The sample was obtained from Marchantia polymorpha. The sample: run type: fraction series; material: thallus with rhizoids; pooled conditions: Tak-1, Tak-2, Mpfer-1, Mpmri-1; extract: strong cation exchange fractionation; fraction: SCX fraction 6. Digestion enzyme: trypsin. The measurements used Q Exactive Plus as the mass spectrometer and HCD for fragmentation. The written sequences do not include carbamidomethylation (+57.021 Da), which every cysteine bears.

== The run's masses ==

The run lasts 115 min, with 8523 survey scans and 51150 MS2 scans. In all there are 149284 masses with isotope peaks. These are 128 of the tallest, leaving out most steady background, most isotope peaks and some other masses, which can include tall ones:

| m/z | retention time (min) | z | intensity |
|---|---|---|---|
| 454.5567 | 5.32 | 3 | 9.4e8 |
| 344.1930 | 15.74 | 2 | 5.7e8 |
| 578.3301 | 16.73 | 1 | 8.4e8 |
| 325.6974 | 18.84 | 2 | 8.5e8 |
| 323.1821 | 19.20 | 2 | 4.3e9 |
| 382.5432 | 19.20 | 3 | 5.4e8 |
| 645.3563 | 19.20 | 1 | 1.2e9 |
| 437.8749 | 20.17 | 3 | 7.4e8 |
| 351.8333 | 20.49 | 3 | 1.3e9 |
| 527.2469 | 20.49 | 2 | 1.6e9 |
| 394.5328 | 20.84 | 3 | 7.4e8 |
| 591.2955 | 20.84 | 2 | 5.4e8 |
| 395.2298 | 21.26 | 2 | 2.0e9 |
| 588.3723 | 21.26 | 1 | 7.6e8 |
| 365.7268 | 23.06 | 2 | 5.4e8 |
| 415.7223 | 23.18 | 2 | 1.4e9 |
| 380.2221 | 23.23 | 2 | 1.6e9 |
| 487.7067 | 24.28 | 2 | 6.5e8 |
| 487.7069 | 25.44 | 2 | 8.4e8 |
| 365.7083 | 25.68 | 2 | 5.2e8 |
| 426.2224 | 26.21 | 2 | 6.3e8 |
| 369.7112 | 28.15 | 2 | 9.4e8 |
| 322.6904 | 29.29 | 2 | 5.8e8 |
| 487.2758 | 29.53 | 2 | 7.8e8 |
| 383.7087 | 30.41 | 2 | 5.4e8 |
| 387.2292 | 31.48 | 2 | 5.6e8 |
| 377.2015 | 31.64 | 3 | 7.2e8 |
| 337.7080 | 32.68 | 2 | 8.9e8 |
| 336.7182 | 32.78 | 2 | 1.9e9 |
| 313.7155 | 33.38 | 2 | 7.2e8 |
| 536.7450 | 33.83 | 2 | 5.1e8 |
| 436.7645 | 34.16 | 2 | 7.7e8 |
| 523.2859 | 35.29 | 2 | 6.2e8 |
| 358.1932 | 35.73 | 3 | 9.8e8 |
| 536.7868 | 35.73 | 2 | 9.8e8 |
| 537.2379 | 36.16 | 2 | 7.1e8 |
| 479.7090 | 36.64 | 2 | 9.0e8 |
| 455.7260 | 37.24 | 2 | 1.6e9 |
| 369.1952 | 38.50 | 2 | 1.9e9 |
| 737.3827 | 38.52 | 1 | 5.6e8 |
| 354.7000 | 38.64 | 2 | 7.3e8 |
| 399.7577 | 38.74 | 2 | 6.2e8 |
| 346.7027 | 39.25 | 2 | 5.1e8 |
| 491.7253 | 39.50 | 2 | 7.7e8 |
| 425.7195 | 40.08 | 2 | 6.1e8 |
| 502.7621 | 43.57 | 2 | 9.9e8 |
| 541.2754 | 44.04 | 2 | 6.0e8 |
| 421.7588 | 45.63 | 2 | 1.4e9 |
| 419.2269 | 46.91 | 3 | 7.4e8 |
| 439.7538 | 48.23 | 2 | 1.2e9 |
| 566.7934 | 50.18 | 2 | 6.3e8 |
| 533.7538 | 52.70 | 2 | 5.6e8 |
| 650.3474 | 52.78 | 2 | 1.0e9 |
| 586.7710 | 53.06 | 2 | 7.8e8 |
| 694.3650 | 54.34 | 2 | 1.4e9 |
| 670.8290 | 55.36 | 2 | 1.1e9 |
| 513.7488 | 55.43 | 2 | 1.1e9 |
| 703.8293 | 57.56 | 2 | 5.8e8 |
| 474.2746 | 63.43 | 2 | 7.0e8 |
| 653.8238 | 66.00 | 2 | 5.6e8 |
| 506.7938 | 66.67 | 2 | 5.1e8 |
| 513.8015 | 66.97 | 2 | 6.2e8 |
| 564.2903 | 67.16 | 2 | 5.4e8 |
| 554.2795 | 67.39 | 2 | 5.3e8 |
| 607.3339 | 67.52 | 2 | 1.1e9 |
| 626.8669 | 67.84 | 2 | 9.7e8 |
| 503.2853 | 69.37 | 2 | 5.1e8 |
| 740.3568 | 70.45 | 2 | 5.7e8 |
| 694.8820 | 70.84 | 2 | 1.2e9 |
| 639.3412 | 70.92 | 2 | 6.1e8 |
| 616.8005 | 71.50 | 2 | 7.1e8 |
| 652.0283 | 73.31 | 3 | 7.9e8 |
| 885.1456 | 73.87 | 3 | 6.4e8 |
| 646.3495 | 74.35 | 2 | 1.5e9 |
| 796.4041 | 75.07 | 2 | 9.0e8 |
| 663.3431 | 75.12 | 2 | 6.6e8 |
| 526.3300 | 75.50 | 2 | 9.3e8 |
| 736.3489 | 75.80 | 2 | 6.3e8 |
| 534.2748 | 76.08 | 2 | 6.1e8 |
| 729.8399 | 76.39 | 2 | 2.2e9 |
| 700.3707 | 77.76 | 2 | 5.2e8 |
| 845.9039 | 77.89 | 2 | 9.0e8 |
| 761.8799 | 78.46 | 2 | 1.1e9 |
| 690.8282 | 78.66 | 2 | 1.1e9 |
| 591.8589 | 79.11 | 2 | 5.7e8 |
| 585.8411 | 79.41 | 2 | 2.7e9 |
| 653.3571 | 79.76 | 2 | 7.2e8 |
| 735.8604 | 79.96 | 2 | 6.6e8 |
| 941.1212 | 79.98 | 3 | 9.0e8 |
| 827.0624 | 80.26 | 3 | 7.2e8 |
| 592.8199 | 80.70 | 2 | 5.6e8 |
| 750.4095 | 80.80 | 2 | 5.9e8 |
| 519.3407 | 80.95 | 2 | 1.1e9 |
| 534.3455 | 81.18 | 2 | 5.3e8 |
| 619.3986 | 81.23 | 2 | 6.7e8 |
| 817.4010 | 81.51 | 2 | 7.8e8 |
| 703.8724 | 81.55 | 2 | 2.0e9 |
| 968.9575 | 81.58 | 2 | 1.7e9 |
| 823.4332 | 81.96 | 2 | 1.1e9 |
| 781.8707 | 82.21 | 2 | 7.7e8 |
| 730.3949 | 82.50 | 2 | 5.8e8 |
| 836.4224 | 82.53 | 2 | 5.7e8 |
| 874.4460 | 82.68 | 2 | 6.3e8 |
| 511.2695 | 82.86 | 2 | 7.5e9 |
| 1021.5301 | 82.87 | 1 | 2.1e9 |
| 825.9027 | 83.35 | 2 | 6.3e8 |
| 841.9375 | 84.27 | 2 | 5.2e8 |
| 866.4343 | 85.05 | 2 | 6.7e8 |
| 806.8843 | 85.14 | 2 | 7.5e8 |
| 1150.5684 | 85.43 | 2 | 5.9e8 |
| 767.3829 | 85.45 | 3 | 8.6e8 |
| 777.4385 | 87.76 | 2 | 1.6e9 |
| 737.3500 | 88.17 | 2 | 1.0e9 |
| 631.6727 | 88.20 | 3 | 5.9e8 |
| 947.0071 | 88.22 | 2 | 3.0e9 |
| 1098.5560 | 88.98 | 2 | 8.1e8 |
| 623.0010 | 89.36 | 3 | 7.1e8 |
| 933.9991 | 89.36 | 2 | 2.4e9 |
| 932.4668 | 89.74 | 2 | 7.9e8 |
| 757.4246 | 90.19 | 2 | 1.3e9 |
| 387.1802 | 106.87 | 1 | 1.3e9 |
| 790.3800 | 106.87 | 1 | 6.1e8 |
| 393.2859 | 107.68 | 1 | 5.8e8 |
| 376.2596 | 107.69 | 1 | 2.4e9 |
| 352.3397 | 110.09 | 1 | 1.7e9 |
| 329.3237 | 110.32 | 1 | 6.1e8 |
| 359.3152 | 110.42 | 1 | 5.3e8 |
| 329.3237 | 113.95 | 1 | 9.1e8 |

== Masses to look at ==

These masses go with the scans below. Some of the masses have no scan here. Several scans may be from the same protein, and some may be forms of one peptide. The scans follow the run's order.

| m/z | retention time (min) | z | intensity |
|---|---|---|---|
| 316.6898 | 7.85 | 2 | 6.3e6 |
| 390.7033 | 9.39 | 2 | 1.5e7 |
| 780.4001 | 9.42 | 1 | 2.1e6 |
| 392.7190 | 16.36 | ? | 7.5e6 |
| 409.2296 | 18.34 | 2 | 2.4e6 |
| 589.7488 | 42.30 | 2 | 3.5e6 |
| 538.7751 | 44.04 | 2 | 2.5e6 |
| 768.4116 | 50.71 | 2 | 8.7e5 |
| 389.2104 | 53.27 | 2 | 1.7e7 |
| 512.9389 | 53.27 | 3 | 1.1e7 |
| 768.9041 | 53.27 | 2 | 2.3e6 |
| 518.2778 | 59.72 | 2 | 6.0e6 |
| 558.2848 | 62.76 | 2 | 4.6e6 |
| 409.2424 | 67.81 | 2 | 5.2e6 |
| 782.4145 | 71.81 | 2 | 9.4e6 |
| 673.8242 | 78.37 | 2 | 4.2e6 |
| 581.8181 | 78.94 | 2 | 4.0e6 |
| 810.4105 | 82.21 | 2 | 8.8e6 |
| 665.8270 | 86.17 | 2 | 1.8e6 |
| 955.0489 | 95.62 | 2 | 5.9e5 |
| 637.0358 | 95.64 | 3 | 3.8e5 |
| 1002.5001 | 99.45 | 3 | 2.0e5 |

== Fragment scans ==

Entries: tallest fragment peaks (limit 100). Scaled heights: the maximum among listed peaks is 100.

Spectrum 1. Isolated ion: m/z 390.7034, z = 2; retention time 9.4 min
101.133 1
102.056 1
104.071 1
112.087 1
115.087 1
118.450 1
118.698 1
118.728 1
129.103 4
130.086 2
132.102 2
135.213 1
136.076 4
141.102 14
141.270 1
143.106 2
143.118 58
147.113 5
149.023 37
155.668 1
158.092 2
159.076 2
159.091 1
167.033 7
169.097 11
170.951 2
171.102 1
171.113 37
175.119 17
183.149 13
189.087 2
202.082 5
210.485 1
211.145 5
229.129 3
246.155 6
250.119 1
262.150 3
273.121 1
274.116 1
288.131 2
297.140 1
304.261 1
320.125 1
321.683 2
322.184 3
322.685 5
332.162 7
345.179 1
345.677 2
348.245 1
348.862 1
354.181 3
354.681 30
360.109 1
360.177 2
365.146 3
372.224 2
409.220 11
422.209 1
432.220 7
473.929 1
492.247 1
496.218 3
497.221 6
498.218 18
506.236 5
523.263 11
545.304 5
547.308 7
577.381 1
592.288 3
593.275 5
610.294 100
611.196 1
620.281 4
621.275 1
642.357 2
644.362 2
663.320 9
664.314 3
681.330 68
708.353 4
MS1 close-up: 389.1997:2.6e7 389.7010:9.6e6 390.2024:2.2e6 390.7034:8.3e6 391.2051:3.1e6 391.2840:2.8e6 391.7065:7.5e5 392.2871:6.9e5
Putative peptide: VASNYAR, 99%
Source protein: Sucrose-phosphate synthase (AXG93_1335s1210, A0A176W6G9)
Ions assigned: 112.087 (imm. R-NH3); 136.076 (imm. Y); 143.118 (a2); 158.092 (y1-NH3); 159.076 (internal-AS); 171.113 (b2); 175.119 (y1); 202.082 (internal-SN); 229.129 (y2-NH3); 246.155 (y2); 273.121 (internal-ASN); 297.140 (y5-NH3++); 332.162 (y6-H2O++); 365.146 (internal-SNY); 409.220 (y3); 506.236 (y4-NH3); 523.263 (y4); 592.288 (y5-H2O); 610.294 (y5); 663.320 (y6-H2O); 681.330 (y6)

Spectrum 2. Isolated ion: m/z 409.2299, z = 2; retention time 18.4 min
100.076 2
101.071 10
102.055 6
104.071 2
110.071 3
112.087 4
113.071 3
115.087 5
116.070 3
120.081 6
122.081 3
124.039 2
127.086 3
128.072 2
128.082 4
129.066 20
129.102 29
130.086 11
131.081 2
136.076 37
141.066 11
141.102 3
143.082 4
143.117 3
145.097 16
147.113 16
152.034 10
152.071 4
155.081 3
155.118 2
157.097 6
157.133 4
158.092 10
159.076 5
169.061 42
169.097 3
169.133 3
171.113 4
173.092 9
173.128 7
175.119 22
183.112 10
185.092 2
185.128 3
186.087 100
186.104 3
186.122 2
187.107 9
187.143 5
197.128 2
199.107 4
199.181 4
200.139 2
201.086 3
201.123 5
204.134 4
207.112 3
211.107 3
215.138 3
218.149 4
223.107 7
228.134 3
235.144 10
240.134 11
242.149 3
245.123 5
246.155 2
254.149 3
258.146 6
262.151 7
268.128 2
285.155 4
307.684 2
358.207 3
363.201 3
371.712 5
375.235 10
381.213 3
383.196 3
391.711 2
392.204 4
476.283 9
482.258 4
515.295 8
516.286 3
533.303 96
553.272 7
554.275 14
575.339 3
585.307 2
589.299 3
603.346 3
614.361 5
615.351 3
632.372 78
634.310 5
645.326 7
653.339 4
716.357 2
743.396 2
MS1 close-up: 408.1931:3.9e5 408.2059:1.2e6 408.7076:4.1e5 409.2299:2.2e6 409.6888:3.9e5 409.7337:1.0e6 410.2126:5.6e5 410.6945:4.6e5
Putative peptide: GQVGTLSR, 99%
Source protein: Cleavage and polyadenylation specificity factor subunit 2 (AXG93_4012s1460, A0A176VMN1)
Ions assigned: 101.071 (imm. Q); 112.087 (imm. R-NH3); 129.102 (internal-VG-CO); 131.081 (internal-GT-CO); 141.066 (internal-GT-H2O); 157.097 (internal-VG); 158.092 (a2); 159.076 (internal-GT); 169.061 (b2-NH3); 173.128 (internal-LS-CO); 175.119 (y1); 183.112 (internal-LS-H2O); 186.087 (b2); 187.143 (internal-TL-CO); 197.128 (internal-TL-H2O); 200.139 (internal-QV-CO); 201.123 (internal-LS); 215.138 (internal-TL); 228.134 (internal-QV); 240.134 (internal-VGT-H2O); 245.123 (y2-NH3); 258.146 (internal-VGT); 262.151 (y2); 268.128 (b3-NH3); 285.155 (b3); 307.684 (y6-H2O++); 358.207 (y3-NH3); 371.712 (y7-H2O++); 375.235 (y3); 476.283 (y4); 515.295 (y5-H2O); 533.303 (y5); 614.361 (y6-H2O); 615.351 (y6-NH3); 632.372 (y6)

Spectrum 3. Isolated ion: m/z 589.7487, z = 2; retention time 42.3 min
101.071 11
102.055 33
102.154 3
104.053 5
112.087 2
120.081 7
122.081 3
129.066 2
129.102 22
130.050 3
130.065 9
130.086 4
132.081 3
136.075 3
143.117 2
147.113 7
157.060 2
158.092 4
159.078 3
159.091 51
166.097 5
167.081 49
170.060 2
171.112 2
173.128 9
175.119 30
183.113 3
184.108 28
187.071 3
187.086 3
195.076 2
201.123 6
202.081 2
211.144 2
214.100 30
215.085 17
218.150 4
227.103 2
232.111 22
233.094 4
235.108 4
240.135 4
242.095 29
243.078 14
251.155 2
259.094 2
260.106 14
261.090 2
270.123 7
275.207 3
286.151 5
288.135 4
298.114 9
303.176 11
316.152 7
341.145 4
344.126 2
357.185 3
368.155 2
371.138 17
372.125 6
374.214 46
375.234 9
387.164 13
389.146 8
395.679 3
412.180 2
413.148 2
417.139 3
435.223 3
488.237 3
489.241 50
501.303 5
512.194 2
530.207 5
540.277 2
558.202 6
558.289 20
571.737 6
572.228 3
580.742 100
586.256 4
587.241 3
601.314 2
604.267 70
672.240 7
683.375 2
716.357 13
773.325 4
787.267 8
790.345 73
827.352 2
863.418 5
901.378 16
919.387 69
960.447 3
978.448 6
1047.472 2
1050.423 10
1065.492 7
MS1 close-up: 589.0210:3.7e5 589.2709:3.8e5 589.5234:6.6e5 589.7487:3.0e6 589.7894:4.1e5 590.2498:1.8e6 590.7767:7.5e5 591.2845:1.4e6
Putative peptide: QMEWDDAQR, 99%
Source protein: Sucrose-phosphate synthase (AXG93_1335s1210, A0A176W6G9)
Ions assigned: 101.071 (a1); 102.055 (imm. E); 104.053 (imm. M); 112.087 (imm. R-NH3); 158.092 (y1-NH3); 159.091 (imm. W); 175.119 (y1); 187.071 (internal-DA); 232.111 (a2); 233.094 (internal-ME-CO); 242.095 (b2-H2O); 243.078 (b2-NH3); 260.106 (b2); 261.090 (internal-ME); 286.151 (y2-NH3); 303.176 (y2); 357.185 (y3-NH3); 371.138 (b3-H2O); 372.125 (b3-NH3); 374.214 (y3); 387.164 (y6-NH3++); 389.146 (b3); 395.679 (y6++); 417.139 (internal-WDD); 489.241 (y4); 558.202 (b4-NH3); 580.742 (parent-H2O++); 586.256 (y5-H2O); 587.241 (y5-NH3); 604.267 (y5); 672.240 (b5-H2O); 773.325 (y6-NH3); 787.267 (b6-H2O); 790.345 (y6); 901.378 (y7-H2O); 919.387 (y7); 1050.423 (y8)
Another precursor seems to contribute: LSDFGTPGADAK (2+), giving 147.113 (y1); 201.123 (b2); 218.150 (y2); 316.152 (b3); 558.289 (y6); 716.357 (y8); 863.418 (y9); 978.448 (y10)

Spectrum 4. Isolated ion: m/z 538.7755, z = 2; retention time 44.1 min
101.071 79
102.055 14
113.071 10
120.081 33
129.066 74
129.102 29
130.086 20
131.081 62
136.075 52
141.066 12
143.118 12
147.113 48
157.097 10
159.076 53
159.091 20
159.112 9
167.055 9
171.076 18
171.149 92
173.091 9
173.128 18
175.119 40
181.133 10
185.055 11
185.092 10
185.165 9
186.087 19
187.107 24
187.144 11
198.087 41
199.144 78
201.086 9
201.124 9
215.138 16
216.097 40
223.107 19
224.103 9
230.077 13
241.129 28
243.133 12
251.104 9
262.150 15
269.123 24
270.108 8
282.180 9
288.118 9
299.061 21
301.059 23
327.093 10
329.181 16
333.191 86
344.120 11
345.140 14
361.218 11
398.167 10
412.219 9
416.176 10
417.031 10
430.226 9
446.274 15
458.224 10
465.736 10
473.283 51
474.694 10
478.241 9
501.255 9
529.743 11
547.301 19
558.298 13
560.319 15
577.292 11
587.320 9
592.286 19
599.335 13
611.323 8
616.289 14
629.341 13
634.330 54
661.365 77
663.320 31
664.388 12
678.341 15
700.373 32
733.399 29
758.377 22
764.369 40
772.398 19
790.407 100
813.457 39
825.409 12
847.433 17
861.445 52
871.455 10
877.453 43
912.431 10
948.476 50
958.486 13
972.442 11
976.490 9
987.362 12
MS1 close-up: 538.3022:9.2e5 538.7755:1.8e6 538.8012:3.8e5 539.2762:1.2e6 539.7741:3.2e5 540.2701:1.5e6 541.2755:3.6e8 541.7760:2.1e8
Putative peptide: GASAETNIWK, 90%
Source protein: Chlorophyll synthase (AXG93_2402s1100, A0A176VUT1)
Ions assigned: 101.071 (a2); 102.055 (imm. E); 129.066 (b2); 129.102 (y1-H2O); 130.086 (y1-NH3); 147.113 (y1); 159.091 (imm. W); 198.087 (b3-H2O); 216.097 (b3); 269.123 (b4-H2O); 270.108 (internal-SAE-H2O); 288.118 (internal-SAE); 329.181 (internal-TNI); 333.191 (y2); 345.140 (internal-ETN); 398.167 (b5-H2O); 416.176 (b5); 446.274 (y3); 458.224 (internal-ETNI); 465.736 (y8-H2O++); 501.255 (y9-H2O++); 560.319 (y4); 661.365 (y5); 772.398 (y6-H2O); 790.407 (y6); 861.445 (y7); 948.476 (y8)
Another precursor seems to contribute: VVLTANGVM[+15.9949]R (2+), giving 175.119 (y1); 199.144 (b2); 478.241 (y4); 592.286 (y5); 663.320 (y6); 764.369 (y7); 877.453 (y8)

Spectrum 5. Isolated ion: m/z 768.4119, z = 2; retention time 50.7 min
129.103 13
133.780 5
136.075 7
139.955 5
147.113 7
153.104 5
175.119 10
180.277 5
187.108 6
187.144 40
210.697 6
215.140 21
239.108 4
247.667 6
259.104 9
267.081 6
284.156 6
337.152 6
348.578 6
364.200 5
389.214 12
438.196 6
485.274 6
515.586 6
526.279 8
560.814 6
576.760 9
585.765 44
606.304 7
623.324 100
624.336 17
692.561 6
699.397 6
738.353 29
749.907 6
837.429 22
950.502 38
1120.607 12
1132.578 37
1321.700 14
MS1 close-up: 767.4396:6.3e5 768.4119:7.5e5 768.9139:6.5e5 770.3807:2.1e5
Putative peptide: TLSNGLLVDPHNQK, 99%
Source protein: Sucrose-phosphate synthase (AXG93_1335s1210, A0A176W6G9)
Ions assigned: 129.103 (y1-H2O); 147.113 (y1); 187.144 (a2); 215.140 (b2); 259.104 (internal-SNG); 284.156 (b3-H2O); 389.214 (y3); 526.279 (y4); 560.814 (y10++); 606.304 (y5-NH3); 623.324 (y5); 699.397 (b7); 738.353 (y6); 837.429 (y7); 950.502 (y8); 1120.607 (y10); 1321.700 (y12)

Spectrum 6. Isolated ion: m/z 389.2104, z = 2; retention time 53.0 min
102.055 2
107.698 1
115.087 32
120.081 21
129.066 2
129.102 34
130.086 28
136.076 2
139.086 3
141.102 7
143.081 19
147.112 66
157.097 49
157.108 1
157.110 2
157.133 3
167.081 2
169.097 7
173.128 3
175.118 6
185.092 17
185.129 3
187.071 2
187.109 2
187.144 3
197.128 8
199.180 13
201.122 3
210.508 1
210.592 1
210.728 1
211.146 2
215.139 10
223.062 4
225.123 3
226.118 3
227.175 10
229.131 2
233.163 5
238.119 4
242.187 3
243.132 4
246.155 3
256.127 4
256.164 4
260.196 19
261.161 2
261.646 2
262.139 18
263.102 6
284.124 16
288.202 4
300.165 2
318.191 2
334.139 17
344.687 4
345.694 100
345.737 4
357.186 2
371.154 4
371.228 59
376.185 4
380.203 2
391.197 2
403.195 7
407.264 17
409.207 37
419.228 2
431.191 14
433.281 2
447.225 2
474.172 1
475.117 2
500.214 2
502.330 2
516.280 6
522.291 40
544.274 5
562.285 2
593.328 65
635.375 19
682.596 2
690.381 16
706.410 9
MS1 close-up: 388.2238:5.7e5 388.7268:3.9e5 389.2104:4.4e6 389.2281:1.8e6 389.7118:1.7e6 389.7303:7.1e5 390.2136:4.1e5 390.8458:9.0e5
Putative peptide: SPADFLK, 99%
Source protein: Sucrose-phosphate synthase (AXG93_1335s1210, A0A176W6G9)
Ions assigned: 120.081 (imm. F); 129.102 (y1-H2O); 130.086 (y1-NH3); 141.102 (internal-PA-CO); 147.112 (y1); 157.097 (a2); 167.081 (b2-H2O); 169.097 (internal-PA); 185.092 (b2); 187.071 (internal-AD); 233.163 (internal-FL-CO); 238.119 (b3-H2O); 242.187 (y2-H2O); 256.127 (b3); 260.196 (y2); 261.161 (internal-FL); 261.646 (y4++); 263.102 (internal-DF); 284.124 (internal-PAD); 334.139 (internal-ADF); 345.694 (y6++); 371.154 (b4); 376.185 (internal-DFL); 380.203 (parent-H2O++); 407.264 (y3); 431.191 (internal-PADF); 447.225 (internal-ADFL); 500.214 (b5-H2O); 522.291 (y4); 544.274 (internal-PADFL); 593.328 (y5); 690.381 (y6)

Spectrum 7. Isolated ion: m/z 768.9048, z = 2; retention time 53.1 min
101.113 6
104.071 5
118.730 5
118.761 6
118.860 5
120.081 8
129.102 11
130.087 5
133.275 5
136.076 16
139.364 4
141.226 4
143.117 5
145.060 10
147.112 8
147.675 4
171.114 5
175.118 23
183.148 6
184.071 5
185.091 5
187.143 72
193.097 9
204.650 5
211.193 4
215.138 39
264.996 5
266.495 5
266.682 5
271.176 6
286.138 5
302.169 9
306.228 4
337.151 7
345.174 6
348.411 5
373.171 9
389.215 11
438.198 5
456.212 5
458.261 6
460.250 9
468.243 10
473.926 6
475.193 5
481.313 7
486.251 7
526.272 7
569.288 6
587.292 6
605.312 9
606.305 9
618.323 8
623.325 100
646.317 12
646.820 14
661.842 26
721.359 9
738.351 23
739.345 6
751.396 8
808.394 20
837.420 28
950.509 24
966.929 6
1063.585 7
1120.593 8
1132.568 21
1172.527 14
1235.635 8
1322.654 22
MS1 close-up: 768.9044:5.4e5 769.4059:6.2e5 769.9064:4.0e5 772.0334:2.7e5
Compared with scan 5, this peptide measures about 0.99 Da heavier. The peaks in common include scan 5's y1, y3, y4, y5, y6, y7, y8 and y10.
Putative peptide: TLSN[+0.9840]GLLVDPHNQK, 99%
Source protein: Sucrose-phosphate synthase (AXG93_1335s1210, A0A176W6G9)
Ions assigned: 129.102 (y1-H2O); 130.087 (y1-NH3); 143.117 (internal-GL-CO); 147.112 (y1); 171.114 (internal-GL); 187.143 (a2); 215.138 (b2); 286.138 (internal-N[+0.9840]GL); 302.169 (b3); 373.171 (internal-LSN[+0.9840]G); 389.215 (y3); 456.212 (b5-H2O); 526.272 (y4); 569.288 (b6-H2O); 587.292 (b6); 606.305 (y5-NH3); 618.323 (y11++); 623.325 (y5); 661.842 (y12++); 738.351 (y6); 837.420 (y7); 950.509 (y8); 1063.585 (y9); 1120.593 (y10); 1235.635 (y11); 1322.654 (y12)

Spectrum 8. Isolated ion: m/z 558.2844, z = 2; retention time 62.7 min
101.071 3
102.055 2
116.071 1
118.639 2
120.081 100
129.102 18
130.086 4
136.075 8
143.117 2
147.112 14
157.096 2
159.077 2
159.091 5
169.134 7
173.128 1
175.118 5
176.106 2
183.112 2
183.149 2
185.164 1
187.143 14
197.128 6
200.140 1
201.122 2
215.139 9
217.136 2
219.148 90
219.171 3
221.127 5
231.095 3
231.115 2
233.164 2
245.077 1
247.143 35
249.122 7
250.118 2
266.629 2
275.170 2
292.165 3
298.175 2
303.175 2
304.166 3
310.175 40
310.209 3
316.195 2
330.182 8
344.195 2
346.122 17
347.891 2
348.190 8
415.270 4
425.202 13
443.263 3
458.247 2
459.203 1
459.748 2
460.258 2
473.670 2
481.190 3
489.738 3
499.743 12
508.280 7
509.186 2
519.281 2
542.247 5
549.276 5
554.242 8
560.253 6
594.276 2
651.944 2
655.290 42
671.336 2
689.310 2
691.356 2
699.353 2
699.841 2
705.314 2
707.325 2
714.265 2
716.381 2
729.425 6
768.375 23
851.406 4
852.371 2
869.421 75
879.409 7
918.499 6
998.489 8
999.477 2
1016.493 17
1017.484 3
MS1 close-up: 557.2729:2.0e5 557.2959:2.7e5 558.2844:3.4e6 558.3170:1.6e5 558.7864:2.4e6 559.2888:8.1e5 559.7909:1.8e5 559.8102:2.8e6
Putative peptide: VFTITEDYK, 99%
Source protein: Tyrosine specific protein phosphatases domain-containing protein (Mp_3g04400, A0AAF6AXD3)
Ions assigned: 102.055 (imm. E); 120.081 (imm. F); 129.102 (y1-H2O); 130.086 (y1-NH3); 136.075 (imm. Y); 147.112 (y1); 187.143 (internal-TI-CO); 197.128 (internal-TI-H2O); 215.139 (internal-TI); 219.148 (a2); 221.127 (internal-FT-CO); 231.095 (internal-TE); 245.077 (internal-ED); 247.143 (b2); 249.122 (internal-FT); 292.165 (y2-H2O); 310.175 (y2); 330.182 (b3-H2O); 346.122 (internal-TED); 348.190 (b3); 425.202 (y3); 443.263 (b4-H2O); 499.743 (y8-H2O++); 509.186 (internal-TEDY); 549.276 (parent-H2O++); 554.242 (y4); 655.290 (y5); 768.375 (y6); 851.406 (y7-H2O); 869.421 (y7); 1016.493 (y8)

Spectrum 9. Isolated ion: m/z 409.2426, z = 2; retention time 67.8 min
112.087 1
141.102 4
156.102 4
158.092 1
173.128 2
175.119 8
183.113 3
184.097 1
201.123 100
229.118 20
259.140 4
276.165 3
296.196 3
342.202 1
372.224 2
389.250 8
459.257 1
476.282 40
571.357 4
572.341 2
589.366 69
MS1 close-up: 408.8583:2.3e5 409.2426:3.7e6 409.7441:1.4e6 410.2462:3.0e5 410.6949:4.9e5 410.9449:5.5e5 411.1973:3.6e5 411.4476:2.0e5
Putative peptide: DILSLTR, 99%
Source protein: Tyrosine specific protein phosphatases domain-containing protein (Mp_3g04400, A0AAF6AXD3)
Ions assigned: 112.087 (imm. R-NH3); 158.092 (y1-NH3); 175.119 (y1); 201.123 (a2); 229.118 (b2); 259.140 (y2-NH3); 276.165 (y2); 342.202 (b3); 372.224 (y3-NH3); 389.250 (y3); 459.257 (y4-NH3); 476.282 (y4); 571.357 (y5-H2O); 572.341 (y5-NH3); 589.366 (y5)

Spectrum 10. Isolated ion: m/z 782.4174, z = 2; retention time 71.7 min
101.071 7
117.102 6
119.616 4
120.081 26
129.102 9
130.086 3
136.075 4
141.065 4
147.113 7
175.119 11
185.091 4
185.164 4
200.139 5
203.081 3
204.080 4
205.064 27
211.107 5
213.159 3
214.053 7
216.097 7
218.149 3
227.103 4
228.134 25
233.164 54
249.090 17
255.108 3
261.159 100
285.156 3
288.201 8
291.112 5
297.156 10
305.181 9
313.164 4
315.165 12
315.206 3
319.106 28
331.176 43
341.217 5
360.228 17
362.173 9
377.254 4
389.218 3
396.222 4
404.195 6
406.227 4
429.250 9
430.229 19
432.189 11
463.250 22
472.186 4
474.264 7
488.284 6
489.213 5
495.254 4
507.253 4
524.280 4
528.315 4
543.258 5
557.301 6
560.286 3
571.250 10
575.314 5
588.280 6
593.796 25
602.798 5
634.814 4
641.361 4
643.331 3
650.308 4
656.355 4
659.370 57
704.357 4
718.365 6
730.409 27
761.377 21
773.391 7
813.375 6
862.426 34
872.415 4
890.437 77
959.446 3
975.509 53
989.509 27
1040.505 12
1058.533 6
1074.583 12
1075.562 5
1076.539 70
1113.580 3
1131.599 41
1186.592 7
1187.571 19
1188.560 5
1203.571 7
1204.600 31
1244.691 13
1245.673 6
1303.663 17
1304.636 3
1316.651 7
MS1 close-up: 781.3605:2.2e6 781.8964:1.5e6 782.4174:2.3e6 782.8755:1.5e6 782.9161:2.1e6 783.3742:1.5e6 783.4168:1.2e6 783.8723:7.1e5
Putative peptide: FLVQSVCAPVGTSAK, 99%
Source protein: MSP domain-containing protein (AXG93_3005s1240, A0A176WLE5)
Ions assigned: 101.071 (imm. Q); 120.081 (imm. F); 129.102 (y1-H2O); 130.086 (y1-NH3); 147.113 (y1); 185.164 (internal-LV-CO); 200.139 (y2-H2O); 213.159 (internal-LV); 216.097 (internal-QS); 218.149 (y2); 228.134 (internal-VQ); 233.164 (a2); 261.159 (b2); 297.156 (internal-VQS-H2O); 305.181 (y3); 315.165 (internal-VQS); 341.217 (internal-LVQ); 360.228 (b3); 406.227 (y4); 463.250 (y5); 488.284 (b4); 495.254 (y10++); 557.301 (b5-H2O); 575.314 (b5); 593.796 (y12-H2O++); 602.798 (y12++); 641.361 (y7-H2O); 643.331 (y13-H2O++); 659.370 (y7); 730.409 (y8); 890.437 (y9); 989.509 (y10); 1058.533 (y11-H2O); 1076.539 (y11); 1186.592 (y12-H2O); 1187.571 (y12-NH3); 1204.600 (y12); 1303.663 (y13)

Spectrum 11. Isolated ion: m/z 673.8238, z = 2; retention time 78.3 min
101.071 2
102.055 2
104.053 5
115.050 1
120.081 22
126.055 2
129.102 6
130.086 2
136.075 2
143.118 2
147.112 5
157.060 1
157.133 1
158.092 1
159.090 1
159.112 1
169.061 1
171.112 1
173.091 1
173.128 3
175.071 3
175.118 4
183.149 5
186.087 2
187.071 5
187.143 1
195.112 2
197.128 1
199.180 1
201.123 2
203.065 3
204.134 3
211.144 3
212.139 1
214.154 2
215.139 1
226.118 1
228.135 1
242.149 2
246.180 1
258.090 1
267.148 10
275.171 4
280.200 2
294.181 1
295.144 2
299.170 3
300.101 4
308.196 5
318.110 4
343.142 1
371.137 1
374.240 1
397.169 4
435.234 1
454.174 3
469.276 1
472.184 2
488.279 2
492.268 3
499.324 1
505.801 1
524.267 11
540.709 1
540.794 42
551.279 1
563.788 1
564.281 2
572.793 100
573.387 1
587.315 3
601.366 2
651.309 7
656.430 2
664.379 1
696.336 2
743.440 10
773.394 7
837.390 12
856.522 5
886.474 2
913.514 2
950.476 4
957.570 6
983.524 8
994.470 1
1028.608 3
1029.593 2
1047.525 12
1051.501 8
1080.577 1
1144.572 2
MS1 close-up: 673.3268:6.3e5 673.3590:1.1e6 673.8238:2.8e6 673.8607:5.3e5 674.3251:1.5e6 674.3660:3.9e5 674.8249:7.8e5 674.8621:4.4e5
Putative peptide: SDPPIWSEIM[+15.9949]R, 99%
Source protein: Sucrose-phosphate synthase (AXG93_1335s1210, A0A176W6G9)
Ions assigned: 102.055 (imm. E); 104.053 (imm. M); 158.092 (y1-NH3); 159.090 (imm. W); 175.071 (a2); 175.118 (y1); 183.149 (internal-PI-CO); 195.112 (internal-PP); 203.065 (b2); 211.144 (internal-PI); 308.196 (internal-PPI); 397.169 (b4); 435.234 (y3); 492.268 (y8-CH4SO++); 524.267 (y8++); 540.794 (y9-CH4SO++); 563.788 (y9-H2O++); 564.281 (y4); 572.793 (y9++); 587.315 (y5-CH4SO); 651.309 (y5); 696.336 (b6); 773.394 (y6-CH4SO); 837.390 (y6); 886.474 (y7-CH4SO); 950.476 (y7); 983.524 (y8-CH4SO); 1047.525 (y8); 1080.577 (y9-CH4SO); 1144.572 (y9)
Another precursor seems to contribute: EGMATLAALNVAGK (2+), giving 147.112 (y1); 187.071 (b2); 204.134 (y2); 275.171 (y3); 318.110 (b3); 374.240 (y4); 488.279 (y5); 601.366 (y6); 743.440 (y8); 856.522 (y9); 957.570 (y10); 1028.608 (y11)

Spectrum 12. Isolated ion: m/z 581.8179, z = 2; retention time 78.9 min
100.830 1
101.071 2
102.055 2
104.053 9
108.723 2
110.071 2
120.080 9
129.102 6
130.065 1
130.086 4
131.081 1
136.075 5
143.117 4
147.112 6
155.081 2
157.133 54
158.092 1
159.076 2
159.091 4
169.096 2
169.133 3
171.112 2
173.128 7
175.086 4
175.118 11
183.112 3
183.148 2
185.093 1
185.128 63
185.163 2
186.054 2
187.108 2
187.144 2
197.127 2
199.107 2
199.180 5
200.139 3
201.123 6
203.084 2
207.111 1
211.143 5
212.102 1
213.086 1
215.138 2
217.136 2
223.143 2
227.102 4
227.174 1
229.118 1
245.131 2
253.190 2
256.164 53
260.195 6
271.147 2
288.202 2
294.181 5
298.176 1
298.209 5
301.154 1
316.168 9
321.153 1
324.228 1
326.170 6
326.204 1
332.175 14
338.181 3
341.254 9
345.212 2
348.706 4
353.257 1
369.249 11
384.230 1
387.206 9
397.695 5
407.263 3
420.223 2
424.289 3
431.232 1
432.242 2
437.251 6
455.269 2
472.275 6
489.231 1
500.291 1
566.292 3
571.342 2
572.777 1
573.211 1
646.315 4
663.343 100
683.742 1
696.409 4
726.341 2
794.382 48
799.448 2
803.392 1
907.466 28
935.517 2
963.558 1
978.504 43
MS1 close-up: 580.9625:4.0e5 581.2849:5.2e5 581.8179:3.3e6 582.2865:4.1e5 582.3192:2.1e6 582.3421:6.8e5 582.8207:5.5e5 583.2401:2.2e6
Putative peptide: ALALMPEVYR, 99%
Source protein: Sucrose-phosphate synthase (AXG93_1335s1210, A0A176W6G9)
Ions assigned: 102.055 (imm. E); 104.053 (imm. M); 136.075 (imm. Y); 157.133 (a2); 158.092 (y1-NH3); 175.118 (y1); 185.128 (b2); 199.107 (internal-PE-CO); 201.123 (internal-EV-CO); 217.136 (internal-LM-CO); 227.102 (internal-PE); 229.118 (internal-EV); 245.131 (internal-LM); 256.164 (b3); 298.209 (internal-LAL); 316.168 (internal-ALM); 321.153 (y2-NH3); 326.170 (internal-PEV); 332.175 (y5++); 338.181 (y2); 341.254 (a4); 369.249 (b4); 397.695 (y6++); 420.223 (y3-NH3); 437.251 (y3); 489.231 (internal-PEVY); 500.291 (b5); 566.292 (y4); 646.315 (y5-NH3); 663.343 (y5); 794.382 (y6); 907.466 (y7); 978.504 (y8)

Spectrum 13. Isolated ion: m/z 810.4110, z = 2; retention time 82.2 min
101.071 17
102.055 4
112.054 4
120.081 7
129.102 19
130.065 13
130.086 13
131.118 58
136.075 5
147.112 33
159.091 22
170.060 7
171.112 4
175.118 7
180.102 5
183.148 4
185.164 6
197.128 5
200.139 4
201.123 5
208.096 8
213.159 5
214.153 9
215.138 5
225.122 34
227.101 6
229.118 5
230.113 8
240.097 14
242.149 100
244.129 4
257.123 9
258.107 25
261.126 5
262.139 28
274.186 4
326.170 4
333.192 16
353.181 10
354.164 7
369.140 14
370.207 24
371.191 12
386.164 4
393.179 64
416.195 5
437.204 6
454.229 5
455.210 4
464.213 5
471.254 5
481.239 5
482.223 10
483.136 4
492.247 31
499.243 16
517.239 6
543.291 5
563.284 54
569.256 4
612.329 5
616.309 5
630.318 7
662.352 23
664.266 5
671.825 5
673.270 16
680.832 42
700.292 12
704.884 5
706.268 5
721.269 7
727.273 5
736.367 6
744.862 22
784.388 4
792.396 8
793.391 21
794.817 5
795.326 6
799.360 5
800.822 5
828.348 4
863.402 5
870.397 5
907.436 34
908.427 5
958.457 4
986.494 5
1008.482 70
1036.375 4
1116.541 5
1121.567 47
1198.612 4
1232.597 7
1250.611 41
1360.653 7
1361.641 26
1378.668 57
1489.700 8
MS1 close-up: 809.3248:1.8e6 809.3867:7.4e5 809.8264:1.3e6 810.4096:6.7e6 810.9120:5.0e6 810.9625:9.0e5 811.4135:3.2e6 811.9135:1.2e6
Putative peptide: LQQELTNMVAVMDK, 99%
Source protein: MSP domain-containing protein (AXG93_3005s1240, A0A176WLE5)
Ions assigned: 101.071 (imm. Q); 102.055 (imm. E); 129.102 (y1-H2O); 130.086 (y1-NH3); 147.112 (y1); 171.112 (internal-VA); 197.128 (internal-LT-H2O); 214.153 (a2); 215.138 (internal-LT); 225.122 (b2-NH3); 230.113 (internal-QE-CO); 240.097 (internal-QE-H2O); 242.149 (b2); 244.129 (y2-H2O); 257.123 (internal-QQ); 258.107 (internal-QE); 262.139 (y2); 353.181 (b3-NH3); 370.207 (b3); 371.191 (internal-QEL); 386.164 (internal-QQE); 393.179 (y3); 416.195 (internal-NMVA); 481.239 (b4-H2O); 482.223 (b4-NH3); 492.247 (y4); 563.284 (y5); 612.329 (b5); 662.352 (y6); 680.832 (y12-H2O++); 744.862 (y13-H2O++); 793.391 (y7); 907.436 (y8); 958.457 (b8); 1008.482 (y9); 1121.567 (y10); 1232.597 (y11-H2O); 1250.611 (y11); 1360.653 (y12-H2O); 1361.641 (y12-NH3); 1378.668 (y12); 1489.700 (y13-NH3)

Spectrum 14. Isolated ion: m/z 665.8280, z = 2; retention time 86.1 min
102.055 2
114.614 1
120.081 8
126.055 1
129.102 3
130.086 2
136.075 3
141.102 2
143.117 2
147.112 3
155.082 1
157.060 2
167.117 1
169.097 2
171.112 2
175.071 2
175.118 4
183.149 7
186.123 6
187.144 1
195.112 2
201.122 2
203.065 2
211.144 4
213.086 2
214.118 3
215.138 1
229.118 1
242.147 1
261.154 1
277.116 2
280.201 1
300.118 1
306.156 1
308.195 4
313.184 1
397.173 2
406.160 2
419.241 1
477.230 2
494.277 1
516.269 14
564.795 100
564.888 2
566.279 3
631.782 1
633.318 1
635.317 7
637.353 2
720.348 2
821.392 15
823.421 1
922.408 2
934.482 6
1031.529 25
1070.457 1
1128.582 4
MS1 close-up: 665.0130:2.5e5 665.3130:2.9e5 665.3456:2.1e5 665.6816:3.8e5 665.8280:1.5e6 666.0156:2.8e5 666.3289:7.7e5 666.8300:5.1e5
Compared with scan 11, this peptide measures about 15.99 Da lighter. The peaks in common include scan 11's b2, b4 and y1. Shifted by that mass: scan 11's y3 to 419.241, y5 to 635.317, y6 to 821.392, y7 to 934.482, y8 to 1031.529.
Putative peptide: SDPPIWSEIMR, 99%
Source protein: Sucrose-phosphate synthase (AXG93_1335s1210, A0A176W6G9)
Ions assigned: 102.055 (imm. E); 167.117 (internal-PP-CO); 175.071 (a2); 175.118 (y1); 183.149 (internal-PI-CO); 195.112 (internal-PP); 203.065 (b2); 211.144 (internal-PI); 213.086 (internal-DP); 300.118 (b3); 306.156 (y2); 308.195 (internal-PPI); 397.173 (b4); 419.241 (y3); 494.277 (internal-PPIW); 516.269 (y8++); 564.795 (y9++); 635.317 (y5); 821.392 (y6); 934.482 (y7); 1031.529 (y8); 1128.582 (y9)

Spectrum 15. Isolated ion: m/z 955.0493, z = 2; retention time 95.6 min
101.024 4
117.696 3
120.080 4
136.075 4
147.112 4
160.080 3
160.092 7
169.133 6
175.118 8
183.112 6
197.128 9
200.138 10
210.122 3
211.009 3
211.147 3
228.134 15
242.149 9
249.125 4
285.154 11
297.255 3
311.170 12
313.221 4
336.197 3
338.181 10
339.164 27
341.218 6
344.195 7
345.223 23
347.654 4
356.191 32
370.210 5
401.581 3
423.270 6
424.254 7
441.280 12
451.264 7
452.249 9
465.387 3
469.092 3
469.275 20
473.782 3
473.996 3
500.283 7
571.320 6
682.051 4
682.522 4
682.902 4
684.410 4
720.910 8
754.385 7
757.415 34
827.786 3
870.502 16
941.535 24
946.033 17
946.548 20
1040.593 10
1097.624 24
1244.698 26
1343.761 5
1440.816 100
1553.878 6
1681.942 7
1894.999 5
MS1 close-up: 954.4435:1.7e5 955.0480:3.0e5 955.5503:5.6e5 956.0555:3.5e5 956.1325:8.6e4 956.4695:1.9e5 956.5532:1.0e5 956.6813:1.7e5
Putative peptide: QVGALPVFGVAIPTVDGIR, 99%
Source protein: Tyrosine specific protein phosphatases domain-containing protein (Mp_3g04400, A0AAF6AXD3)
Ions assigned: 120.080 (imm. F); 169.133 (internal-PV-CO); 175.118 (y1); 197.128 (internal-PV); 200.138 (a2); 210.122 (b2-H2O); 228.134 (b2); 242.149 (internal-GAL); 285.154 (b3); 338.181 (b4-H2O); 339.164 (b4-NH3); 341.218 (internal-VGAL); 344.195 (internal-PVF); 345.223 (y3); 356.191 (b4); 441.280 (a5); 451.264 (b5-H2O); 452.249 (b5-NH3); 469.275 (b5); 500.283 (internal-PVFGV); 571.320 (internal-PVFGVA); 720.910 (y14++); 757.415 (y7); 870.502 (y8); 941.535 (y9); 946.033 (parent-H2O++); 1097.624 (y11); 1244.698 (y12); 1343.761 (y13); 1440.816 (y14); 1681.942 (y17)

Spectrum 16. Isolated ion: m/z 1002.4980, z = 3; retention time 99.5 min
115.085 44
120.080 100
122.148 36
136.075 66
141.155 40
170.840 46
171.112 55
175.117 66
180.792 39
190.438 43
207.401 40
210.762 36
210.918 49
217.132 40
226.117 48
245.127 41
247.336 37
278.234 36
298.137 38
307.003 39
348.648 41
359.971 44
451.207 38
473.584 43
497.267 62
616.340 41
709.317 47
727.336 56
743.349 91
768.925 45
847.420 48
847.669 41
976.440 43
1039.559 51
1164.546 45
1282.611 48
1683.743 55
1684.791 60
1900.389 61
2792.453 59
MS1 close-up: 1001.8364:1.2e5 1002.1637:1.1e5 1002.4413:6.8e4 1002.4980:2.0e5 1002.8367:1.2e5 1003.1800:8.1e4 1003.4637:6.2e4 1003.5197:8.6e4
Putative peptide: no reliable match

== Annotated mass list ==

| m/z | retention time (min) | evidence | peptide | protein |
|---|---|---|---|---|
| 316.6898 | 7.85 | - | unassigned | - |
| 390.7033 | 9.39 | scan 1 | VASNYAR | Sucrose-phosphate synthase (A0A176W6G9) |
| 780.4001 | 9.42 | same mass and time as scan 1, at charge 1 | VASNYAR | Sucrose-phosphate synthase (A0A176W6G9) |
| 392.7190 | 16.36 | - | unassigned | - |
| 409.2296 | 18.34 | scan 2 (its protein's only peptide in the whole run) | GQVGTLSR | Cleavage and polyadenylation specificity factor subunit 2 (A0A176VMN1) (rests on one peptide) |
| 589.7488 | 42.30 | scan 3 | QMEWDDAQR | Sucrose-phosphate synthase (A0A176W6G9) |
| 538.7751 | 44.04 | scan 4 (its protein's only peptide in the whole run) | GASAETNIWK | Chlorophyll synthase (A0A176VUT1) (rests on one peptide) |
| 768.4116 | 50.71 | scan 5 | TLSNGLLVDPHNQK | Sucrose-phosphate synthase (A0A176W6G9) |
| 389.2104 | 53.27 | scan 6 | SPADFLK | Sucrose-phosphate synthase (A0A176W6G9) |
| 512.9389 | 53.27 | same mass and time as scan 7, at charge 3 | TLSN[+0.9840]GLLVDPHNQK | Sucrose-phosphate synthase (A0A176W6G9) |
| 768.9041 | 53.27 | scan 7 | TLSN[+0.9840]GLLVDPHNQK | Sucrose-phosphate synthase (A0A176W6G9) |
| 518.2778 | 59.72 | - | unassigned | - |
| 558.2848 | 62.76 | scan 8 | VFTITEDYK | Tyrosine specific protein phosphatases domain-containing protein (A0AAF6AXD3) |
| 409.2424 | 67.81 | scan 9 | DILSLTR | Tyrosine specific protein phosphatases domain-containing protein (A0AAF6AXD3) |
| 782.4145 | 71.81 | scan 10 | FLVQSVCAPVGTSAK | MSP domain-containing protein (A0A176WLE5) |
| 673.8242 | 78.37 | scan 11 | SDPPIWSEIM[+15.9949]R | Sucrose-phosphate synthase (A0A176W6G9) |
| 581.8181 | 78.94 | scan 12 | ALALMPEVYR | Sucrose-phosphate synthase (A0A176W6G9) |
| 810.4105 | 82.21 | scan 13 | LQQELTNMVAVMDK | MSP domain-containing protein (A0A176WLE5) |
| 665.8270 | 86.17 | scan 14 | SDPPIWSEIMR | Sucrose-phosphate synthase (A0A176W6G9) |
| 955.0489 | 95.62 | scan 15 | QVGALPVFGVAIPTVDGIR | Tyrosine specific protein phosphatases domain-containing protein (A0AAF6AXD3) |
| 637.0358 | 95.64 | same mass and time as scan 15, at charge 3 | QVGALPVFGVAIPTVDGIR | Tyrosine specific protein phosphatases domain-containing protein (A0AAF6AXD3) |
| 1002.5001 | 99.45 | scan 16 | unassigned | - |

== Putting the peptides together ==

- Scans 1, 3, 5, 6, 7, 11, 12 and 14: 6 peptides of Sucrose-phosphate synthase (AXG93_1335s1210, A0A176W6G9). These scans cover residues 92-100, 204-213, 471-481, 621-634, 730-736 and 1045-1051 of its 1083 residues.
- Scans 8, 9 and 15: 3 peptides of Tyrosine specific protein phosphatases domain-containing protein (Mp_3g04400, A0AAF6AXD3). These scans cover residues 50-68, 842-850 and 1153-1159 of its 1267 residues.
- Scans 10 and 13: 2 peptides of MSP domain-containing protein (AXG93_3005s1240, A0A176WLE5). These scans cover residues 88-102 and 200-213 of its 253 residues.